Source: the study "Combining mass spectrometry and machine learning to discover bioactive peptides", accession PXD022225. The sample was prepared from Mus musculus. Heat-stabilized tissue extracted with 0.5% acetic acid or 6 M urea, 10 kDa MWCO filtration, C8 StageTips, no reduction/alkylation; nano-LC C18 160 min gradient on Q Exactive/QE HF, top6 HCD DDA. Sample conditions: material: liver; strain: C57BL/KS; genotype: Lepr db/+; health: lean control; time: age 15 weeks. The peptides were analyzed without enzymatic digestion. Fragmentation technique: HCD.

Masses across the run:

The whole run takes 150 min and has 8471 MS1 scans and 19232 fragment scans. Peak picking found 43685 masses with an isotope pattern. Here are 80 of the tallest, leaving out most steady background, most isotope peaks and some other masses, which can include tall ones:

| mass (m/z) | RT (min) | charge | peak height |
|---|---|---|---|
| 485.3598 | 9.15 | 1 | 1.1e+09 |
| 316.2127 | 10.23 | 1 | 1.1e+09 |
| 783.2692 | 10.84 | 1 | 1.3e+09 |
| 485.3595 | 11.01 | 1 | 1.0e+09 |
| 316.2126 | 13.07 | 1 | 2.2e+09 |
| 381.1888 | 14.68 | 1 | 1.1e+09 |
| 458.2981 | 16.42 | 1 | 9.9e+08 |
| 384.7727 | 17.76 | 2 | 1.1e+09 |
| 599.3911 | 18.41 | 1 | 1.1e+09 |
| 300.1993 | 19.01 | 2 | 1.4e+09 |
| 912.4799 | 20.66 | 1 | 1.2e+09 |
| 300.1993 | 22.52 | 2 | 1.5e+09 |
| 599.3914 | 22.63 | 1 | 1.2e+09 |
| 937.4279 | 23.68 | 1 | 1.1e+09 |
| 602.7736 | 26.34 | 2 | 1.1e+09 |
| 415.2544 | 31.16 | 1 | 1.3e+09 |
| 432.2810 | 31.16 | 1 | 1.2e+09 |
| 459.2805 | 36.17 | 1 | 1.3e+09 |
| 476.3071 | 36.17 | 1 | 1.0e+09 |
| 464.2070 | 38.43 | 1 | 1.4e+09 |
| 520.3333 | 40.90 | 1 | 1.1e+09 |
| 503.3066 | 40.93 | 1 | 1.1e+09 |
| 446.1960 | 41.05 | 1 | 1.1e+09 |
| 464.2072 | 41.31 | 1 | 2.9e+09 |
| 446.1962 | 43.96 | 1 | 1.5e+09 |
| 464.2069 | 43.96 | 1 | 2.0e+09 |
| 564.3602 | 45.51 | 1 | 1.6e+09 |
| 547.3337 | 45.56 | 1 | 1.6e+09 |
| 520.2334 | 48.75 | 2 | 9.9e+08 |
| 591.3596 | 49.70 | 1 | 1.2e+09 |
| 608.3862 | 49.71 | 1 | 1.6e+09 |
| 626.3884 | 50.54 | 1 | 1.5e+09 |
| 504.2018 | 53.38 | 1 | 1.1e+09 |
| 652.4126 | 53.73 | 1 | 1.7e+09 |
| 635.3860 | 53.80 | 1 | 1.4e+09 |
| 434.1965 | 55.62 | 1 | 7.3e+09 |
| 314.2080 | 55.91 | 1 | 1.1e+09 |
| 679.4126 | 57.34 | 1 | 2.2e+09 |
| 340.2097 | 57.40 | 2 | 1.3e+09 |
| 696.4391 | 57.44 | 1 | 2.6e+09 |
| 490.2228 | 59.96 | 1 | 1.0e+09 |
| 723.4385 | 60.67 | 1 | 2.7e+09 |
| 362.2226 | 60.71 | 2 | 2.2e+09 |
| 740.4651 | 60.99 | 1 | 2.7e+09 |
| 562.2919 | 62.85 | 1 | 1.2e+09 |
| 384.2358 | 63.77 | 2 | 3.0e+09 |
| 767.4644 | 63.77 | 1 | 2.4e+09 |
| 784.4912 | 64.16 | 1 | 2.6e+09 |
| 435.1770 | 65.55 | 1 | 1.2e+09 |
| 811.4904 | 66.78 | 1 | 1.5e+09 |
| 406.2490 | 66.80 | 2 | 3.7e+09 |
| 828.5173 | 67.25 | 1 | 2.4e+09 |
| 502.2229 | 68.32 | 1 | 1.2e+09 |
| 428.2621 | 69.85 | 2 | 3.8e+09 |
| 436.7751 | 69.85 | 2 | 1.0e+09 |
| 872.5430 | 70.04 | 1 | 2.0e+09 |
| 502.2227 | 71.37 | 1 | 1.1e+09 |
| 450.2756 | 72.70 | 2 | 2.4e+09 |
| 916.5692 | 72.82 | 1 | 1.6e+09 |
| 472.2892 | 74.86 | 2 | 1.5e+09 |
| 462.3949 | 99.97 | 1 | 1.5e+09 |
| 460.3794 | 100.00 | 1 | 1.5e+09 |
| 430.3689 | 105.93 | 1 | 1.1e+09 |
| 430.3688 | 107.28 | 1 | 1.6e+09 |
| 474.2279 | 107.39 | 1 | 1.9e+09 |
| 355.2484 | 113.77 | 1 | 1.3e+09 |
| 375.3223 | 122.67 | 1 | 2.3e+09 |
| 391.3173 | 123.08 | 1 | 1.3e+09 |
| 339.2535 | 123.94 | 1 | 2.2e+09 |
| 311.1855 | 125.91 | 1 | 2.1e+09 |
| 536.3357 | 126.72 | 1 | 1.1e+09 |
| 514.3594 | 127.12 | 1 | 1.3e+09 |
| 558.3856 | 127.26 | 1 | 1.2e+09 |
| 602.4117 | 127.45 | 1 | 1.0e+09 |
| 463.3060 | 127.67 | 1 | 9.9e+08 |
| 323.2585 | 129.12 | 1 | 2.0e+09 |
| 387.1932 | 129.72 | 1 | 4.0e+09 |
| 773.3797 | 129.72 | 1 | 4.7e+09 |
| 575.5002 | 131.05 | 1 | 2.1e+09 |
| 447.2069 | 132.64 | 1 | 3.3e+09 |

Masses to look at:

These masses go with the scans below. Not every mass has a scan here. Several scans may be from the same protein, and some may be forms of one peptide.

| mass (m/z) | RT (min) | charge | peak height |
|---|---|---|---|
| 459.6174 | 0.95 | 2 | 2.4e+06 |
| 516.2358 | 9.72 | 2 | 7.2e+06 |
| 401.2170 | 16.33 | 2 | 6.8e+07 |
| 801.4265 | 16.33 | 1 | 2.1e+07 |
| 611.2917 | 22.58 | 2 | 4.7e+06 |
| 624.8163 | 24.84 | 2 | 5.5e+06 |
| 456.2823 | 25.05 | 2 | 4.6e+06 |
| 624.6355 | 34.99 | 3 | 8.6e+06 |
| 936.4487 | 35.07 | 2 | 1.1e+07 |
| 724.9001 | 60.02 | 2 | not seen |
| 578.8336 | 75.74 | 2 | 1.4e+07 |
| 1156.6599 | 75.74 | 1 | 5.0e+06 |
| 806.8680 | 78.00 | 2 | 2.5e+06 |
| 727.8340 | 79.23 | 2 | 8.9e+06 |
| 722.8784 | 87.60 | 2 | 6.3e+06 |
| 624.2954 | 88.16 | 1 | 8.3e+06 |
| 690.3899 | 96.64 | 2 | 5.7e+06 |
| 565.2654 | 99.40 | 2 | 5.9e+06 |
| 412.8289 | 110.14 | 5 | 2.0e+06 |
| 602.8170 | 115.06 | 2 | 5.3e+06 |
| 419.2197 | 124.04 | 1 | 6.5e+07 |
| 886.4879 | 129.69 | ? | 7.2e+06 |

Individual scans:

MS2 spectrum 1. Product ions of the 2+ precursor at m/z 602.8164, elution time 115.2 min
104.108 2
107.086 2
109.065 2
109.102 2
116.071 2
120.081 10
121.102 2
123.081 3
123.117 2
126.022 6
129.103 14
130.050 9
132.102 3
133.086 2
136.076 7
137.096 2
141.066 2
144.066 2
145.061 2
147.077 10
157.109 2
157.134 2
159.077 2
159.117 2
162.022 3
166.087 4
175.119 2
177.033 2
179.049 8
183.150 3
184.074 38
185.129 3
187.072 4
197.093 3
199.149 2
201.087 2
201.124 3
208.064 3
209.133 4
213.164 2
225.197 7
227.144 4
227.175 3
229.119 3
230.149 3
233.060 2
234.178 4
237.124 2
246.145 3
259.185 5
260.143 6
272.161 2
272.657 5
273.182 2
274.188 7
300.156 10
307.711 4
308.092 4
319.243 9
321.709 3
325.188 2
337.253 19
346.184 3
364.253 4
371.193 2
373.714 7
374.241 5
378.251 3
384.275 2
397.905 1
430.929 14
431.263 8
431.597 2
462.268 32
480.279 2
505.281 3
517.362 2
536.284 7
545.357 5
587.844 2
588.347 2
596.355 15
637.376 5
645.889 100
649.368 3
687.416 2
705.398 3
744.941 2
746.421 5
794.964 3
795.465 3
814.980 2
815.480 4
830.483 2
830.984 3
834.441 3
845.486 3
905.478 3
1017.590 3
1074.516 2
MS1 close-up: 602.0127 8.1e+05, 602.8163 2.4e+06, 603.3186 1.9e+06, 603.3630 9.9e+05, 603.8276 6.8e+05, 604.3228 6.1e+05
Explained peaks:
300.156,b3
374.241,y3
187.072,b2
229.119,y2-NH3
505.281,y4
246.145,y2
705.398,y6
834.441,y7
132.102,y1
905.478,y8
159.077,a2
371.193,b4
272.161,a3
Plausible peptides:
* ADLAESIMKNL (0.90)

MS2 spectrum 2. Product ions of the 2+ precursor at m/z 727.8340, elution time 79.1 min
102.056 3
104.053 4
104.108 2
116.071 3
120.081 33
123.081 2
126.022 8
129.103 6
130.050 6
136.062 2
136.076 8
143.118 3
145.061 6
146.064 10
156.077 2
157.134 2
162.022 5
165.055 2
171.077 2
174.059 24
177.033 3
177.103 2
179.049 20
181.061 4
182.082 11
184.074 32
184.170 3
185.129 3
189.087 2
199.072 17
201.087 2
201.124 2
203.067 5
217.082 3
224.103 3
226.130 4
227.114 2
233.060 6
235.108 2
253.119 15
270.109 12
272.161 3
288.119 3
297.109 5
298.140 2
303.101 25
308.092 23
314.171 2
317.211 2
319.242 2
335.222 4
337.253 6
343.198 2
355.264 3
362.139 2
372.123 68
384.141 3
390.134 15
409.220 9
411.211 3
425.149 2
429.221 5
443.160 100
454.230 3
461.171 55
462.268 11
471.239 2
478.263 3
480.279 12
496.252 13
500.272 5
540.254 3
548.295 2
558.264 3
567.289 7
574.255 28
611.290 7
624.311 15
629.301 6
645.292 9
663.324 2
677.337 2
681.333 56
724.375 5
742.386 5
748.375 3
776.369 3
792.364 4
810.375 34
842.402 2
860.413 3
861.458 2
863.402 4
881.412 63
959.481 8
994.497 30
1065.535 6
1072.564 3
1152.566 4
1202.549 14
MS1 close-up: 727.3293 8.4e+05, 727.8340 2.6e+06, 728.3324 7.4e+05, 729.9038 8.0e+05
Explained peaks:
443.160,b4-H2O
372.123,b3-H2O
881.412,y9
681.333,y7
461.171,b4
810.375,y8
120.081,F immonium
994.497,y10
574.255,b5
303.101,b2
174.059,b1
199.072,int. ES-H2O
253.119,y2
624.311,y6
390.134,b3
1202.549,b12
496.252,y4
270.109,int. ESA-H2O
146.064,a1
409.220,y3
645.292,b6
567.289,y5
1065.535,y11
792.364,y8-H2O
863.402,y9-H2O
104.053,M immonium
1152.566,y12
217.082,int. ES
185.129,int. AI
102.056,E immonium
288.119,int. ESA
272.161,int. SAI
362.139,a3
663.324,y7-H2O
201.087,int. AE
157.134,int. AI-CO
343.198,int. SAIA
189.087,int. ES-CO
314.171,int. IAE
235.108,y2-H2O
Plausible peptides:
* (+42.01)-MESAIAEGGASRFS (0.99)

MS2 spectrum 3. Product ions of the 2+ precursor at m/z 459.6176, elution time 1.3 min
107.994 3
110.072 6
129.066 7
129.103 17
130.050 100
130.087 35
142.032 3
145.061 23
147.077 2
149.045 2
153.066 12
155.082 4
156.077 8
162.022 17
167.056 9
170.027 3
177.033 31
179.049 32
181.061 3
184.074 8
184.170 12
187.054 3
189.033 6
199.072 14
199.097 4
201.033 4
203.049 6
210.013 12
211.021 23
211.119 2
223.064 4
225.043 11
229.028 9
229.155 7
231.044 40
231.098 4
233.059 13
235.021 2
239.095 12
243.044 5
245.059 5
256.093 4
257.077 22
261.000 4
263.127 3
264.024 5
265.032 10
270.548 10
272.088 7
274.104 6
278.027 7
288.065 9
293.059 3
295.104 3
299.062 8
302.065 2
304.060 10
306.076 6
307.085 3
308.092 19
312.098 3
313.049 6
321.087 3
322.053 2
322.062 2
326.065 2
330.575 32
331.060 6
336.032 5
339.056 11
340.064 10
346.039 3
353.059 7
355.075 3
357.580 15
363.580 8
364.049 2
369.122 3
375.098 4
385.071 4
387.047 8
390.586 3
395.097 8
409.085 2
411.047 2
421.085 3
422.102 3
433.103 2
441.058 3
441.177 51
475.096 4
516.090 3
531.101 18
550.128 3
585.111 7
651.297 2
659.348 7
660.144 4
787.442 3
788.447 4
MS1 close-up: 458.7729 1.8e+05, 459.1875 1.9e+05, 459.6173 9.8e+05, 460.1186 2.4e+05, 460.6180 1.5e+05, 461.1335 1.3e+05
Explained peaks: nothing assigned
Plausible peptides: none found

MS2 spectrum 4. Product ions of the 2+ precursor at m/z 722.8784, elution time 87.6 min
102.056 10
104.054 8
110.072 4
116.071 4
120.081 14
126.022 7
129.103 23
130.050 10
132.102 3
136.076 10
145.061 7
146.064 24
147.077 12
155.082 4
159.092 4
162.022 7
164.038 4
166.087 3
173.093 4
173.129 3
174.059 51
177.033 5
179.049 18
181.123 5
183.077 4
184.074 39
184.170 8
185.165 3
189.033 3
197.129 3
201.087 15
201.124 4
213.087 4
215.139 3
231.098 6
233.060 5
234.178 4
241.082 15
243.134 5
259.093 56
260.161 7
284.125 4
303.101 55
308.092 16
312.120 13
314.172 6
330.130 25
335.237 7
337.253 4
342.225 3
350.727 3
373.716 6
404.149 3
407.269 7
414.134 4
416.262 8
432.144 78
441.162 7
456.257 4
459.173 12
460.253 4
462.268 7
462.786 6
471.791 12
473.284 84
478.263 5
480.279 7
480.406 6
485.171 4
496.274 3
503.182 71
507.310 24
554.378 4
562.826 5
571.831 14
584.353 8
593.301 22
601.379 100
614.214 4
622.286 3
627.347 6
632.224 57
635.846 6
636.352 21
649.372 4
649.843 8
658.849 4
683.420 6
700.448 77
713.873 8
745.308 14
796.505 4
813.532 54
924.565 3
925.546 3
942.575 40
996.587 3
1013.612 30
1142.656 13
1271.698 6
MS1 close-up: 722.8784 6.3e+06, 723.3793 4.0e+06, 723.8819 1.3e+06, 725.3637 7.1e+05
Explained peaks:
601.379,y5
473.284,y4
432.144,b3
700.448,y6
503.182,b4
632.224,b5
259.093,int. EE
303.101,b2
813.532,y7
174.059,b1
942.575,y8
1013.612,y9
330.130,int. EEA
146.064,a1
507.310,y9²⁺
593.301,b10²⁺
636.352,y11²⁺
241.082,int. EE-H2O
201.087,int. EA
571.831,y10²⁺
745.308,b6
1142.656,y10
312.120,int. EEA-H2O
471.791,y8²⁺
147.077,y1
459.173,int. EEAE
130.050,y1-NH3
102.056,E immonium
713.873,precursor-H2O²⁺
416.262,y3
104.054,M immonium
649.843,b11²⁺
584.353,y5-NH3
407.269,y7²⁺
260.161,y2
314.172,int. AEL
462.786,y8-H2O²⁺
683.420,y6-NH3
231.098,int. EE-CO
1271.698,y11
627.347,y11-H2O²⁺
243.134,y2-NH3
562.826,y10-H2O²⁺
796.505,y7-NH3
485.171,b4-H2O
173.093,int. EA-CO
456.257,y4-NH3
414.134,b3-H2O
183.077,int. EA-H2O
614.214,b5-H2O
404.149,a3
924.565,y8-H2O
996.587,y9-NH3
925.546,y8-NH3
350.727,y6²⁺
342.225,int. KGR
Plausible peptides:
* (+42.01)-MEEAELVKGRLQ (0.99)

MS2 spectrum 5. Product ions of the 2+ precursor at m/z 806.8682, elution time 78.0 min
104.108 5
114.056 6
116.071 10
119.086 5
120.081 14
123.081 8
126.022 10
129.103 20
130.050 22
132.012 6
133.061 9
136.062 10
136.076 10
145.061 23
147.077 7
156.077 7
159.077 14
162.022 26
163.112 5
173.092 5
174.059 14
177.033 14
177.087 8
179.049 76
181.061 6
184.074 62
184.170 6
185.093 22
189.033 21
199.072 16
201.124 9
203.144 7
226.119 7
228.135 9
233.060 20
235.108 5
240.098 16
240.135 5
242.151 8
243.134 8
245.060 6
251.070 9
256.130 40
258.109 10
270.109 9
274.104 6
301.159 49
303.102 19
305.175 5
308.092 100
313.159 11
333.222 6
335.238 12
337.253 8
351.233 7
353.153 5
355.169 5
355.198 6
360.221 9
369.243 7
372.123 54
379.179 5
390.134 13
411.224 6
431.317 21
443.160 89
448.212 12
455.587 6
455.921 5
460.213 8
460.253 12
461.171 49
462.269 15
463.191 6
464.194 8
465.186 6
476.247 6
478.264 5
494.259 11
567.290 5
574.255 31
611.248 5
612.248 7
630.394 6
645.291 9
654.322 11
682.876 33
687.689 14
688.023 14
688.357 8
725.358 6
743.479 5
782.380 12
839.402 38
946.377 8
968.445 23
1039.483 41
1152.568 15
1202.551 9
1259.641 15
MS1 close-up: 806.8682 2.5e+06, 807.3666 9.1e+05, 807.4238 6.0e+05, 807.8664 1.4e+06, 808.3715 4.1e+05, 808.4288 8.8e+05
Against scan 2, this peptide measures about 158.07 Da heavier. Shared peaks include scan 2's b1, b2, b3, b4, b5, b6 and b12. Moved by the same mass: scan 2's y3 to 567.290 (y5 here), y4 to 654.322 (y6 here), y5 to 725.358 (y7 here), y6 to 782.380 (y8 here), y7 to 839.402 (y9 here).
Explained peaks:
443.160,b4-H2O
372.123,b3-H2O
461.171,b4
1039.483,y11
839.402,y9
574.255,b5
968.445,y10
303.102,b2
240.098,int. AEG-H2O
1152.568,y12
174.059,b1
159.077,y2-H2O
120.081,F immonium
390.134,b3
782.380,y8
654.322,y6
258.109,int. AEG
1202.551,b12
645.291,b6
177.087,y2
725.358,y7
567.290,y5
Plausible peptides:
* (+42.01)-MESAIAEGGASRFSAS (0.99)

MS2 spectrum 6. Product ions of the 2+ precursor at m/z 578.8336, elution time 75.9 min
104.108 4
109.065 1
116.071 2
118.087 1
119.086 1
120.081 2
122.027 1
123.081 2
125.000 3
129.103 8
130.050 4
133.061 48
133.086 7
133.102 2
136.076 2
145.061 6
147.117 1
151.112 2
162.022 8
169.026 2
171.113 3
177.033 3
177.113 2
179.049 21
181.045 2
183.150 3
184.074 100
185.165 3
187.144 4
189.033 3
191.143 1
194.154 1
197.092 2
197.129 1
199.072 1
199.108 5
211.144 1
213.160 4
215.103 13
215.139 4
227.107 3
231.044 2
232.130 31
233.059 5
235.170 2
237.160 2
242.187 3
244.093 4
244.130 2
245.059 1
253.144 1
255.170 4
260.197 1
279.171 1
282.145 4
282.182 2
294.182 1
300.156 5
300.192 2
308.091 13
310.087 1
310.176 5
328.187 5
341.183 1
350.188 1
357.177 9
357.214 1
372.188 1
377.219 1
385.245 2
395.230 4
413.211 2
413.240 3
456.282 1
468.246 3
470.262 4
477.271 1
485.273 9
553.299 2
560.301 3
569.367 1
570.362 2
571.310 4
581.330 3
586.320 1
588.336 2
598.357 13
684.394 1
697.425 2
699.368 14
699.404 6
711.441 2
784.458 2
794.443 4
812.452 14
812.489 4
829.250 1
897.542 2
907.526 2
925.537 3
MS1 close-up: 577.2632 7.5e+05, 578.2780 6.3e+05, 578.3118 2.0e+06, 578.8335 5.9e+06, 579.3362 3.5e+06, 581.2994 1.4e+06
Explained peaks:
133.061,y1
232.130,y2
812.452,b7
699.368,b6
215.103,b2
485.273,int. LKDQ
357.177,int. DQL
310.176,b3-H2O
328.187,b3
571.310,b5
470.262,int. DQLI
794.443,b7-H2O
925.537,b8
907.526,b8-H2O
784.458,a7
300.192,a3
197.092,b2-H2O
897.542,a8
553.299,b5-H2O
372.188,int. KDQ
350.188,b6²⁺
357.214,int. LKD
341.183,b6-H2O²⁺
456.282,b4
Plausible peptides:
* (+42.01)-ATLKDQLIVN (0.99)

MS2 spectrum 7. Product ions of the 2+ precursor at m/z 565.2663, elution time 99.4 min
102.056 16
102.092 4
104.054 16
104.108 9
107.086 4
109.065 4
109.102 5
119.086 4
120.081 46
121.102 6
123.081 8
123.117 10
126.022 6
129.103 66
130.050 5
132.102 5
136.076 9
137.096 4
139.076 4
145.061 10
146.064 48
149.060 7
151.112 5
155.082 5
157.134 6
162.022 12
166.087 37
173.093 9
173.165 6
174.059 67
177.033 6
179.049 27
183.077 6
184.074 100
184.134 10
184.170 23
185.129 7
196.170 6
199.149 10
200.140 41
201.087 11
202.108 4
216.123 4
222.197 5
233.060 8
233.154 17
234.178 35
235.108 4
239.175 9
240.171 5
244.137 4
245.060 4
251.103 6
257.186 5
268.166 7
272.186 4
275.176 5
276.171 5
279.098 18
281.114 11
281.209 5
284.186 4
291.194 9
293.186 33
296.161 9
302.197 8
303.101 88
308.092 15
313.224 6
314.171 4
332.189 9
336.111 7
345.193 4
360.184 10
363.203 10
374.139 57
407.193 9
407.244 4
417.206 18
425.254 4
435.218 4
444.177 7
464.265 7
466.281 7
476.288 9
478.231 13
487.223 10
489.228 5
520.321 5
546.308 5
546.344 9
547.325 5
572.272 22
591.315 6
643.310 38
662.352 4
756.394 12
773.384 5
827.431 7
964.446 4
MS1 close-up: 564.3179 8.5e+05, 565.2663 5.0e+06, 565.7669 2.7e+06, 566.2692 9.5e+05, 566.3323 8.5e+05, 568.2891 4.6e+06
Explained peaks:
303.101,b2
174.059,b1
374.139,b3
146.064,a1
120.081,F immonium
643.310,y5
166.087,y1
572.272,y4
102.056,E immonium
104.054,M immonium
478.231,int. AKYD
756.394,y6
281.114,y2
363.203,int. AKY
487.223,b4
476.288,int. IAKY
296.161,int. EAI-H2O
136.076,Y immonium
407.193,int. KYD
444.177,y3
827.431,y7
313.224,int. IAK
964.446,b8
314.171,int. EAI
Plausible peptides:
* (+42.01)-MEAIAKYDF (0.99)

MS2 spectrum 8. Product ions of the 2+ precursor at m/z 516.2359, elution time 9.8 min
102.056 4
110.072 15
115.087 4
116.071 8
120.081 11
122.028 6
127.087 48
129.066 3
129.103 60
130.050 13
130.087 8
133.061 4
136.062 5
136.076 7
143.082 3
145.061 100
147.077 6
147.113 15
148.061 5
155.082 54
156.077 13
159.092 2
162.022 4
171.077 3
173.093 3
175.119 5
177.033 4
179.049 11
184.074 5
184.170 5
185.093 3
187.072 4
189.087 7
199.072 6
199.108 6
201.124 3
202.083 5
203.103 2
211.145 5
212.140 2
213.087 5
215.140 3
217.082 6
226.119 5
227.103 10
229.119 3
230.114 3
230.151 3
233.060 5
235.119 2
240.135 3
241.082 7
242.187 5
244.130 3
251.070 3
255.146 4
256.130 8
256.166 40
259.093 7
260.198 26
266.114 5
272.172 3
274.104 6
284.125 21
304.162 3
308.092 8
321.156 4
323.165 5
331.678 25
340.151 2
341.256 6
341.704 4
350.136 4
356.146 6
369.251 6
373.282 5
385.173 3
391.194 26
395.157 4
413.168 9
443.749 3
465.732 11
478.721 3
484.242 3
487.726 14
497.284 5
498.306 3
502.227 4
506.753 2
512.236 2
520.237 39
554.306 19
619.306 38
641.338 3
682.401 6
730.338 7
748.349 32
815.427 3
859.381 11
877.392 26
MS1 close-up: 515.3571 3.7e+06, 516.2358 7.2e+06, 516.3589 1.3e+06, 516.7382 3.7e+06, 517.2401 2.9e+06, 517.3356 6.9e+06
Explained peaks:
155.082,b2
127.087,a2
520.237,y4
619.306,y5
748.349,y6
391.194,y3
877.392,y7
284.125,b3
487.726,y8²⁺
130.050,y1-H2O
859.381,y7-H2O
413.168,b4
256.130,a3
730.338,y6-H2O
356.146,int. PEE
266.114,b3-H2O
148.061,y1
395.157,b4-H2O
502.227,y4-H2O
102.056,E immonium
484.242,a5
385.173,a4
478.721,y8-H2O²⁺
304.162,y2
512.236,b5
Plausible peptides:
* GPEEVESRE (0.99)

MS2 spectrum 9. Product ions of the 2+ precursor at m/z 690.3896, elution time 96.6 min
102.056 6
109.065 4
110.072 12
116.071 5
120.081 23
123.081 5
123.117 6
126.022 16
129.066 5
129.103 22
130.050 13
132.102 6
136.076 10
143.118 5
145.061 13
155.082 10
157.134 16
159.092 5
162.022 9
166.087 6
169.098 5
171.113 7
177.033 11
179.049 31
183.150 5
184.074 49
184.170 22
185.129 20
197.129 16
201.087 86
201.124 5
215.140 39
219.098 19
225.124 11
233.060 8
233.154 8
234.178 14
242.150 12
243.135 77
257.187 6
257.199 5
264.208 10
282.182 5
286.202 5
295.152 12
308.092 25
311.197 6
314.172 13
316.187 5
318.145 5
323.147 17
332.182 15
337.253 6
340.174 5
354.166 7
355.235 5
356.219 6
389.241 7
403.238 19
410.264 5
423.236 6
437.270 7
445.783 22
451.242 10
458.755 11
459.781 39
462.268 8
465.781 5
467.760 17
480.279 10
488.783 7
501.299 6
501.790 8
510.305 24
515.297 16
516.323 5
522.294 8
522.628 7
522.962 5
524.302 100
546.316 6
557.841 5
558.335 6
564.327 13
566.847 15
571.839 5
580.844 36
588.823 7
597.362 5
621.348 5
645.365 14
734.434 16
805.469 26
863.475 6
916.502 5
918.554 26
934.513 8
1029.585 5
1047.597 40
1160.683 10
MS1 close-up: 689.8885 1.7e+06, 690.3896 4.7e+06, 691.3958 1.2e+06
Explained peaks: nothing assigned
Plausible peptides: no reliable match

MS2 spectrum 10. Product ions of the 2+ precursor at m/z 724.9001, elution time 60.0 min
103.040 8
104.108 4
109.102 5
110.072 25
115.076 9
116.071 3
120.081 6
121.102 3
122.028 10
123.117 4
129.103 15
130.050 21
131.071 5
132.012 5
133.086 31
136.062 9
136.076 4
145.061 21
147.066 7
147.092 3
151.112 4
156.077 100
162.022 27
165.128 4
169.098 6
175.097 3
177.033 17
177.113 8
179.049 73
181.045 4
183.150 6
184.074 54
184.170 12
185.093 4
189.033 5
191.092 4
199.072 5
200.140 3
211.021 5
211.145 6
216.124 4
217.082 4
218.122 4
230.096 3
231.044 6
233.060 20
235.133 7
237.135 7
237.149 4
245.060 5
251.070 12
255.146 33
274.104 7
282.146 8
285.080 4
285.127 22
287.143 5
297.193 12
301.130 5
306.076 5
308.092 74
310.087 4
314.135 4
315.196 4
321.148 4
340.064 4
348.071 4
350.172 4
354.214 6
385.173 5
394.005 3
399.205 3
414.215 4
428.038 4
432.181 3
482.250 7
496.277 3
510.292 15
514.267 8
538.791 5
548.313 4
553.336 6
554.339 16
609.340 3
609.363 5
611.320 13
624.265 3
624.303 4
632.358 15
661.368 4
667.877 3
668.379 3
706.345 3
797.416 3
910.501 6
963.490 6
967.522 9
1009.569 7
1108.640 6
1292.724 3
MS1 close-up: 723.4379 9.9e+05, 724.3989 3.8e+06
Explained peaks: nothing assigned
Plausible peptides: no confident match

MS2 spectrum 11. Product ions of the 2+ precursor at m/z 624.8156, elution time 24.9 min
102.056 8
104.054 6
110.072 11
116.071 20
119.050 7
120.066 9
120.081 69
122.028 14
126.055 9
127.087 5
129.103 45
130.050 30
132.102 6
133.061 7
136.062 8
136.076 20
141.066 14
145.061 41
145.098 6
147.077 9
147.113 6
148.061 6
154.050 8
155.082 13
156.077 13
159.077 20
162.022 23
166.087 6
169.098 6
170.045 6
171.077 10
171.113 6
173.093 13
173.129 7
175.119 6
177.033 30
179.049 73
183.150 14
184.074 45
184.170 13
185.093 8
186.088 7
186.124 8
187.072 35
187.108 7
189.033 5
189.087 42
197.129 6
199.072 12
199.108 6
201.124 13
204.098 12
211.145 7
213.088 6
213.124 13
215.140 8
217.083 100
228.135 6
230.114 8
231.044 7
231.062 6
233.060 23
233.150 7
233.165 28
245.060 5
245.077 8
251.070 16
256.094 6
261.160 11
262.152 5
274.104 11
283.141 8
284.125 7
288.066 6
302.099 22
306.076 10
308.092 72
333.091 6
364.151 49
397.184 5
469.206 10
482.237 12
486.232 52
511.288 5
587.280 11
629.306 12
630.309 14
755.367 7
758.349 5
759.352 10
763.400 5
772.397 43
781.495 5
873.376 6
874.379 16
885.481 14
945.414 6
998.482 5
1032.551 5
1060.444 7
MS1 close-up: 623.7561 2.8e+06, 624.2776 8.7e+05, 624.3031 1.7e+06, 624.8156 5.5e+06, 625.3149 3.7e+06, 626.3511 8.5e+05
Explained peaks:
217.083,b2
120.081,F immonium
486.232,y5
364.151,b3
772.397,y8
189.087,a2
187.072,y2-NH3
885.481,y9
204.098,y2
199.072,b2-H2O
587.280,y6
469.206,y5-NH3
283.141,int. PGQ
102.056,E immonium
186.088,y2-H2O
755.367,y8-NH3
763.400,b7
397.184,int. PGQN
1032.551,y10
Plausible peptides:
* SEFLGKTPGQNA (0.99)

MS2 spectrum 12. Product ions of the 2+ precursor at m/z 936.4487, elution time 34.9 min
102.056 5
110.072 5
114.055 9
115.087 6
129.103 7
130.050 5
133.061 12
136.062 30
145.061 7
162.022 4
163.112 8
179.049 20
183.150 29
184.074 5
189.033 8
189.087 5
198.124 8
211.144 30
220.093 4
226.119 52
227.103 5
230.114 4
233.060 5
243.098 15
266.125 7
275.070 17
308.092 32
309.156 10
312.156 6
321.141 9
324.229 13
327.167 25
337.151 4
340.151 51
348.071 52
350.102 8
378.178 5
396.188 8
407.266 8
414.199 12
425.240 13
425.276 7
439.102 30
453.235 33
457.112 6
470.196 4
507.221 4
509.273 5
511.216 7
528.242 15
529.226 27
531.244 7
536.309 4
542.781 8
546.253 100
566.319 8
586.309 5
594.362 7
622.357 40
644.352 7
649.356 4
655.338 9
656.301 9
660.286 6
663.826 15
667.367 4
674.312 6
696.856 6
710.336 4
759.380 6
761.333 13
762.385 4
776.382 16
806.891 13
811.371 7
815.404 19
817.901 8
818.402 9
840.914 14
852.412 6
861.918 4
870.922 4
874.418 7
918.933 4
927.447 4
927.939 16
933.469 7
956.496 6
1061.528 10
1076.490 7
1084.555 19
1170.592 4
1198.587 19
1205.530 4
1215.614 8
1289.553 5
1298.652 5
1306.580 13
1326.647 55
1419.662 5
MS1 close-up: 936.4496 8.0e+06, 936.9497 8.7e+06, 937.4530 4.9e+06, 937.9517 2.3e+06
Explained peaks:
546.253,y5
1326.647,b11
226.119,int. QP
340.151,b3
453.235,b4
211.144,int. PL
183.150,int. PL-CO
529.226,y5-NH3
327.167,int. PQT
1198.587,b10
815.404,y14²⁺
776.382,b13²⁺
927.939,precursor-NH3²⁺
663.826,b11²⁺
528.242,y5-H2O
243.098,b2
425.240,a4
1306.580,y11
806.891,y14-NH3²⁺
324.229,int. PLL
133.061,y1
414.199,int. PQTS
1061.528,b9
309.156,int. PQT-H2O
321.141,y3
114.055,b1
818.402,b14-H2O²⁺ 13C
656.301,y6-H2O
566.319,b5
198.124,int. QP-CO
817.901,b14-H2O²⁺
425.276,int. PLLT
933.469,b8
1076.490,y9
266.125,int. HQ
531.244,int. HQHQ
811.371,y7
674.312,y6
312.156,a3
1298.652,a11
1289.553,y11-NH3
189.087,int. TS
102.056,E immonium
110.072,H immonium
227.103,int. EP
1419.662,y12
230.114,int. QT
220.093,y2
861.918,b15-NH3²⁺
1205.530,y10
710.336,y12²⁺
1170.592,a10
649.356,b6-H2O
667.367,b6
870.922,y15-H2O²⁺
927.447,precursor-H2O²⁺
Plausible peptides:
* (+42.01)-AEPLLTEHQHQPQTSN (0.99)

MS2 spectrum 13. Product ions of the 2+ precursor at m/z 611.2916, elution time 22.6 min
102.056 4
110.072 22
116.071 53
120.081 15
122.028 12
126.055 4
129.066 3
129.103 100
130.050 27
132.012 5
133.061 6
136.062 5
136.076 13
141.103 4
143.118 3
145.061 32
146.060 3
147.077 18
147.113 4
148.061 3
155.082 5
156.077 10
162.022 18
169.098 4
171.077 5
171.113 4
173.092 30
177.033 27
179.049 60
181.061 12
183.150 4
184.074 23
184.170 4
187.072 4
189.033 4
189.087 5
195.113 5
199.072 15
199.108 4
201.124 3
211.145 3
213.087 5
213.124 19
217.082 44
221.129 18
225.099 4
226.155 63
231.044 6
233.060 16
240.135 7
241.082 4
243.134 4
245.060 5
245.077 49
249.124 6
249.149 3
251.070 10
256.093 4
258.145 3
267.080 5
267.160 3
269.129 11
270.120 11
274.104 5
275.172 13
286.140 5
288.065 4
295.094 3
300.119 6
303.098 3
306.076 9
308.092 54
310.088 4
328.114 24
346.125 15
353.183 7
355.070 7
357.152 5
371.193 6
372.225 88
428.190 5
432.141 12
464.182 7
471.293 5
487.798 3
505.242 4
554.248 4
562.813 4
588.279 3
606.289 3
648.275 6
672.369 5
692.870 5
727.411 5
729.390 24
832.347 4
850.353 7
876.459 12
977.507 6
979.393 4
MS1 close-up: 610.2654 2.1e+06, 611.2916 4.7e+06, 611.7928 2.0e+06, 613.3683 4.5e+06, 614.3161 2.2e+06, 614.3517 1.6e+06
Explained peaks:
372.225,y3
245.077,b2
217.082,a2
130.050,y1-NH3
328.114,b3-H2O
729.390,y7
147.077,y1
346.125,b3
120.081,F immonium
275.172,y2
876.459,y8
850.353,b8
977.507,y9
672.369,y6
471.293,y4
102.056,E immonium
832.347,b8-H2O
258.145,y2-NH3
129.066,y1-H2O
Plausible peptides:
* DETFGSNVPKQ (0.99)

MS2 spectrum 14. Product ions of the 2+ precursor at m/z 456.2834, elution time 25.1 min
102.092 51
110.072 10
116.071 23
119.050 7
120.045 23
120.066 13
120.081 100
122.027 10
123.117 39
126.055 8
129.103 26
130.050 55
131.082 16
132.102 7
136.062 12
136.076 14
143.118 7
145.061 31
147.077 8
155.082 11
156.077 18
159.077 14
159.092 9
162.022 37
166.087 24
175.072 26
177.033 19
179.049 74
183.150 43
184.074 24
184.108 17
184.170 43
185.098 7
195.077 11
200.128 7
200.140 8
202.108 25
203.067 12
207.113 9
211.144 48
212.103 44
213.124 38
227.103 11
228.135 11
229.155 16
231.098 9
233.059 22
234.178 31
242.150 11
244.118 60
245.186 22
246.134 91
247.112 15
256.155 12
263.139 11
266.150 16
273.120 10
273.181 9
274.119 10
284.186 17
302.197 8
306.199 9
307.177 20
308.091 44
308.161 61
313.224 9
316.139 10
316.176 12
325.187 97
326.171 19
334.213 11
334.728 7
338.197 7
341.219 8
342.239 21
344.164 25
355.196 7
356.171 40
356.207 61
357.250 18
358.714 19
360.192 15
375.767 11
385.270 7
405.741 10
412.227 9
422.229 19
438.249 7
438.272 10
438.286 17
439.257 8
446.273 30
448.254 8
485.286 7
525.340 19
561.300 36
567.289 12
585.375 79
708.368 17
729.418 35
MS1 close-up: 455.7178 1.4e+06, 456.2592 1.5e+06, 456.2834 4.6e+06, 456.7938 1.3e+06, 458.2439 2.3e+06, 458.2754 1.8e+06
Explained peaks: nothing assigned
Plausible peptides: unassigned

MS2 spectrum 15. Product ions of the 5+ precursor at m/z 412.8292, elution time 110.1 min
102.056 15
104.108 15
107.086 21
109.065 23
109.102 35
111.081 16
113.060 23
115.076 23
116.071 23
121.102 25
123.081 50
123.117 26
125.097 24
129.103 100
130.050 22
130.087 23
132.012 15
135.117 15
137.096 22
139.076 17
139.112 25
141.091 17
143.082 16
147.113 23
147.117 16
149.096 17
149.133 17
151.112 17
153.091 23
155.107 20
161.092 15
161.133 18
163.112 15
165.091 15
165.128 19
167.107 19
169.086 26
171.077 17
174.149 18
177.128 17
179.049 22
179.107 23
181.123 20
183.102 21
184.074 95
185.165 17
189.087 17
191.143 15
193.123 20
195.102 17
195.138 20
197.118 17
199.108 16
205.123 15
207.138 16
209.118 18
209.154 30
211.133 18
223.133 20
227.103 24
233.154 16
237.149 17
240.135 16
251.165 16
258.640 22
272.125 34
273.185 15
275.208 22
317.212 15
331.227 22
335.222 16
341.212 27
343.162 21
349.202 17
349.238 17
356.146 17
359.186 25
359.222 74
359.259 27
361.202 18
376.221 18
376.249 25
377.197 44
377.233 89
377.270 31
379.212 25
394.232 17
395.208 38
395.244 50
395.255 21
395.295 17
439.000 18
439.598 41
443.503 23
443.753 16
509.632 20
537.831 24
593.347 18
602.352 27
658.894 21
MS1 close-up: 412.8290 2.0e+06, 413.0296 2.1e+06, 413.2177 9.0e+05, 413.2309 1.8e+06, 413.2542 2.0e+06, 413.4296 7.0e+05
Explained peaks:
129.103,y1-H2O
439.598,y11³⁺
272.125,b3-H2O
602.352,y10²⁺
537.831,y9²⁺
130.087,y1-NH3
147.113,y1
275.208,y2
658.894,y11²⁺
593.347,y10-H2O²⁺
189.087,b2
171.077,b2-H2O
102.056,E immonium
161.092,a2
Plausible peptides:
* STTPEEVLEKLKTEAEKK (0.90)

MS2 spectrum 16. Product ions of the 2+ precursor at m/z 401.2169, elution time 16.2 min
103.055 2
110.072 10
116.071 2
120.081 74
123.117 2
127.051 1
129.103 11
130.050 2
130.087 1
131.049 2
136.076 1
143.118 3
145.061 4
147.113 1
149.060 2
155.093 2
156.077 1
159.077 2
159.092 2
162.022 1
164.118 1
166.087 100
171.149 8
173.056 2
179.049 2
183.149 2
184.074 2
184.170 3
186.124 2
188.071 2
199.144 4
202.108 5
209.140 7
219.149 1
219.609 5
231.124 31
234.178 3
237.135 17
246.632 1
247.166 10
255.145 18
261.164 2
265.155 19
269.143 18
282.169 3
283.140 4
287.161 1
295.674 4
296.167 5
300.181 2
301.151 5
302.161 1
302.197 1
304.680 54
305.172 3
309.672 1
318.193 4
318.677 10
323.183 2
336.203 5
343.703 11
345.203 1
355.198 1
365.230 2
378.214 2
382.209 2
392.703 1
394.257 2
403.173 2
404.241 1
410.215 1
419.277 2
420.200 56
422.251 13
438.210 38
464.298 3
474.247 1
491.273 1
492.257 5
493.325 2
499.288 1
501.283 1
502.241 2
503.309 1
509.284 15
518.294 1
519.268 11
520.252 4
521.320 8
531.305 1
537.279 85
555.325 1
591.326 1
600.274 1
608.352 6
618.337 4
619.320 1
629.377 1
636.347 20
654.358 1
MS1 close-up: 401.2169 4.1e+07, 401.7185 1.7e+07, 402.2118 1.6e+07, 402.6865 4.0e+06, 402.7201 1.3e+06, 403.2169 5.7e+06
Explained peaks:
166.087,y1
537.279,b5
120.081,F immonium
420.200,b4-H2O
438.210,b4
636.347,b6
265.155,y2
269.143,b5²⁺
237.135,int. HV
509.284,a5
422.251,int. GKHV
343.703,y6²⁺
519.268,b5-H2O
110.072,H immonium
318.677,b6²⁺
171.149,int. VV-CO
209.140,int. HV-CO
608.352,a6
336.203,int. HVV
219.609,b4²⁺
301.151,b3
283.140,b3-H2O
199.144,int. VV
520.252,b5-NH3
145.061,a2
618.337,b6-H2O
464.298,int. KHVV
173.056,b2
365.230,int. KHV
186.124,int. GK
323.183,int. GKH
410.215,a4
309.672,b6-H2O²⁺
501.283,y4
619.320,b6-NH3
392.703,precursor-NH3²⁺
629.377,y5
Plausible peptides:
* DGKHVVF (0.85)

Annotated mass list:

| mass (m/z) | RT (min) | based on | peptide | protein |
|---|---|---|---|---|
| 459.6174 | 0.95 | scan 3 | not assigned | - |
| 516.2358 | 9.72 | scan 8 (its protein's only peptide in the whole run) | GPEEVESRE | Envelope protein (Q61877) (rests on one peptide) |
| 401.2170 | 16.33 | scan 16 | DGKHVVF | - |
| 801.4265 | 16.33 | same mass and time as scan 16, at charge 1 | DGKHVVF | - |
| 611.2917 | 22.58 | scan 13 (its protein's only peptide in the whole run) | DETFGSNVPKQ | Gfm1 (rests on one peptide) |
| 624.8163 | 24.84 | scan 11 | SEFLGKTPGQNA | Eif4g2 |
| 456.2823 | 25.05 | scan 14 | not assigned | - |
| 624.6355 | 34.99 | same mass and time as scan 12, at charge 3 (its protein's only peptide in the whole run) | (+42.01)-AEPLLTEHQHQPQTSN | Hexim1 (rests on one peptide) |
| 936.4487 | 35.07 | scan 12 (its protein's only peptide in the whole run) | (+42.01)-AEPLLTEHQHQPQTSN | Hexim1 (rests on one peptide) |
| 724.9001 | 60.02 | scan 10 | not assigned | - |
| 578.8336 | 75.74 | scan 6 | (+42.01)-ATLKDQLIVN | Ldha |
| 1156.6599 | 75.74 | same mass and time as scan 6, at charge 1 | (+42.01)-ATLKDQLIVN | Ldha |
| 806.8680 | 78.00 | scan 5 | (+42.01)-MESAIAEGGASRFSAS | Eif4g2 |
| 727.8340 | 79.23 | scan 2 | (+42.01)-MESAIAEGGASRFS | Eif4g2 |
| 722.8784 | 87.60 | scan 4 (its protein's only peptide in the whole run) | (+42.01)-MEEAELVKGRLQ | Palmd (rests on one peptide) |
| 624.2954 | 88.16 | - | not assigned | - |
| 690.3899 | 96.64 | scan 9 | not assigned | - |
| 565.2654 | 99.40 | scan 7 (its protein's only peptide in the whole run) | (+42.01)-MEAIAKYDF | Grb2 (rests on one peptide) |
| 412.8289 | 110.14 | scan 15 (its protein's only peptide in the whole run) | STTPEEVLEKLKTEAEKK | UPF0235 protein C15orf40 homolog (Q9CRC3) (rests on one peptide) |
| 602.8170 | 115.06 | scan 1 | ADLAESIMKNL | Ldha |
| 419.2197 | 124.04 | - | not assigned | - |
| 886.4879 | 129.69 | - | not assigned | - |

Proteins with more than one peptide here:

- Scans 1 and 6: 2 peptides of L-lactate dehydrogenase A chain (Ldha, P06151). These scans cover residues 2-11 and 257-267 of its 332 residues.
- Scans 2, 5 and 11: 3 peptides of Eukaryotic translation initiation factor 4 gamma 2 (Eif4g2, Q62448). These scans cover residues 1-16 and 36-47 of its 906 residues.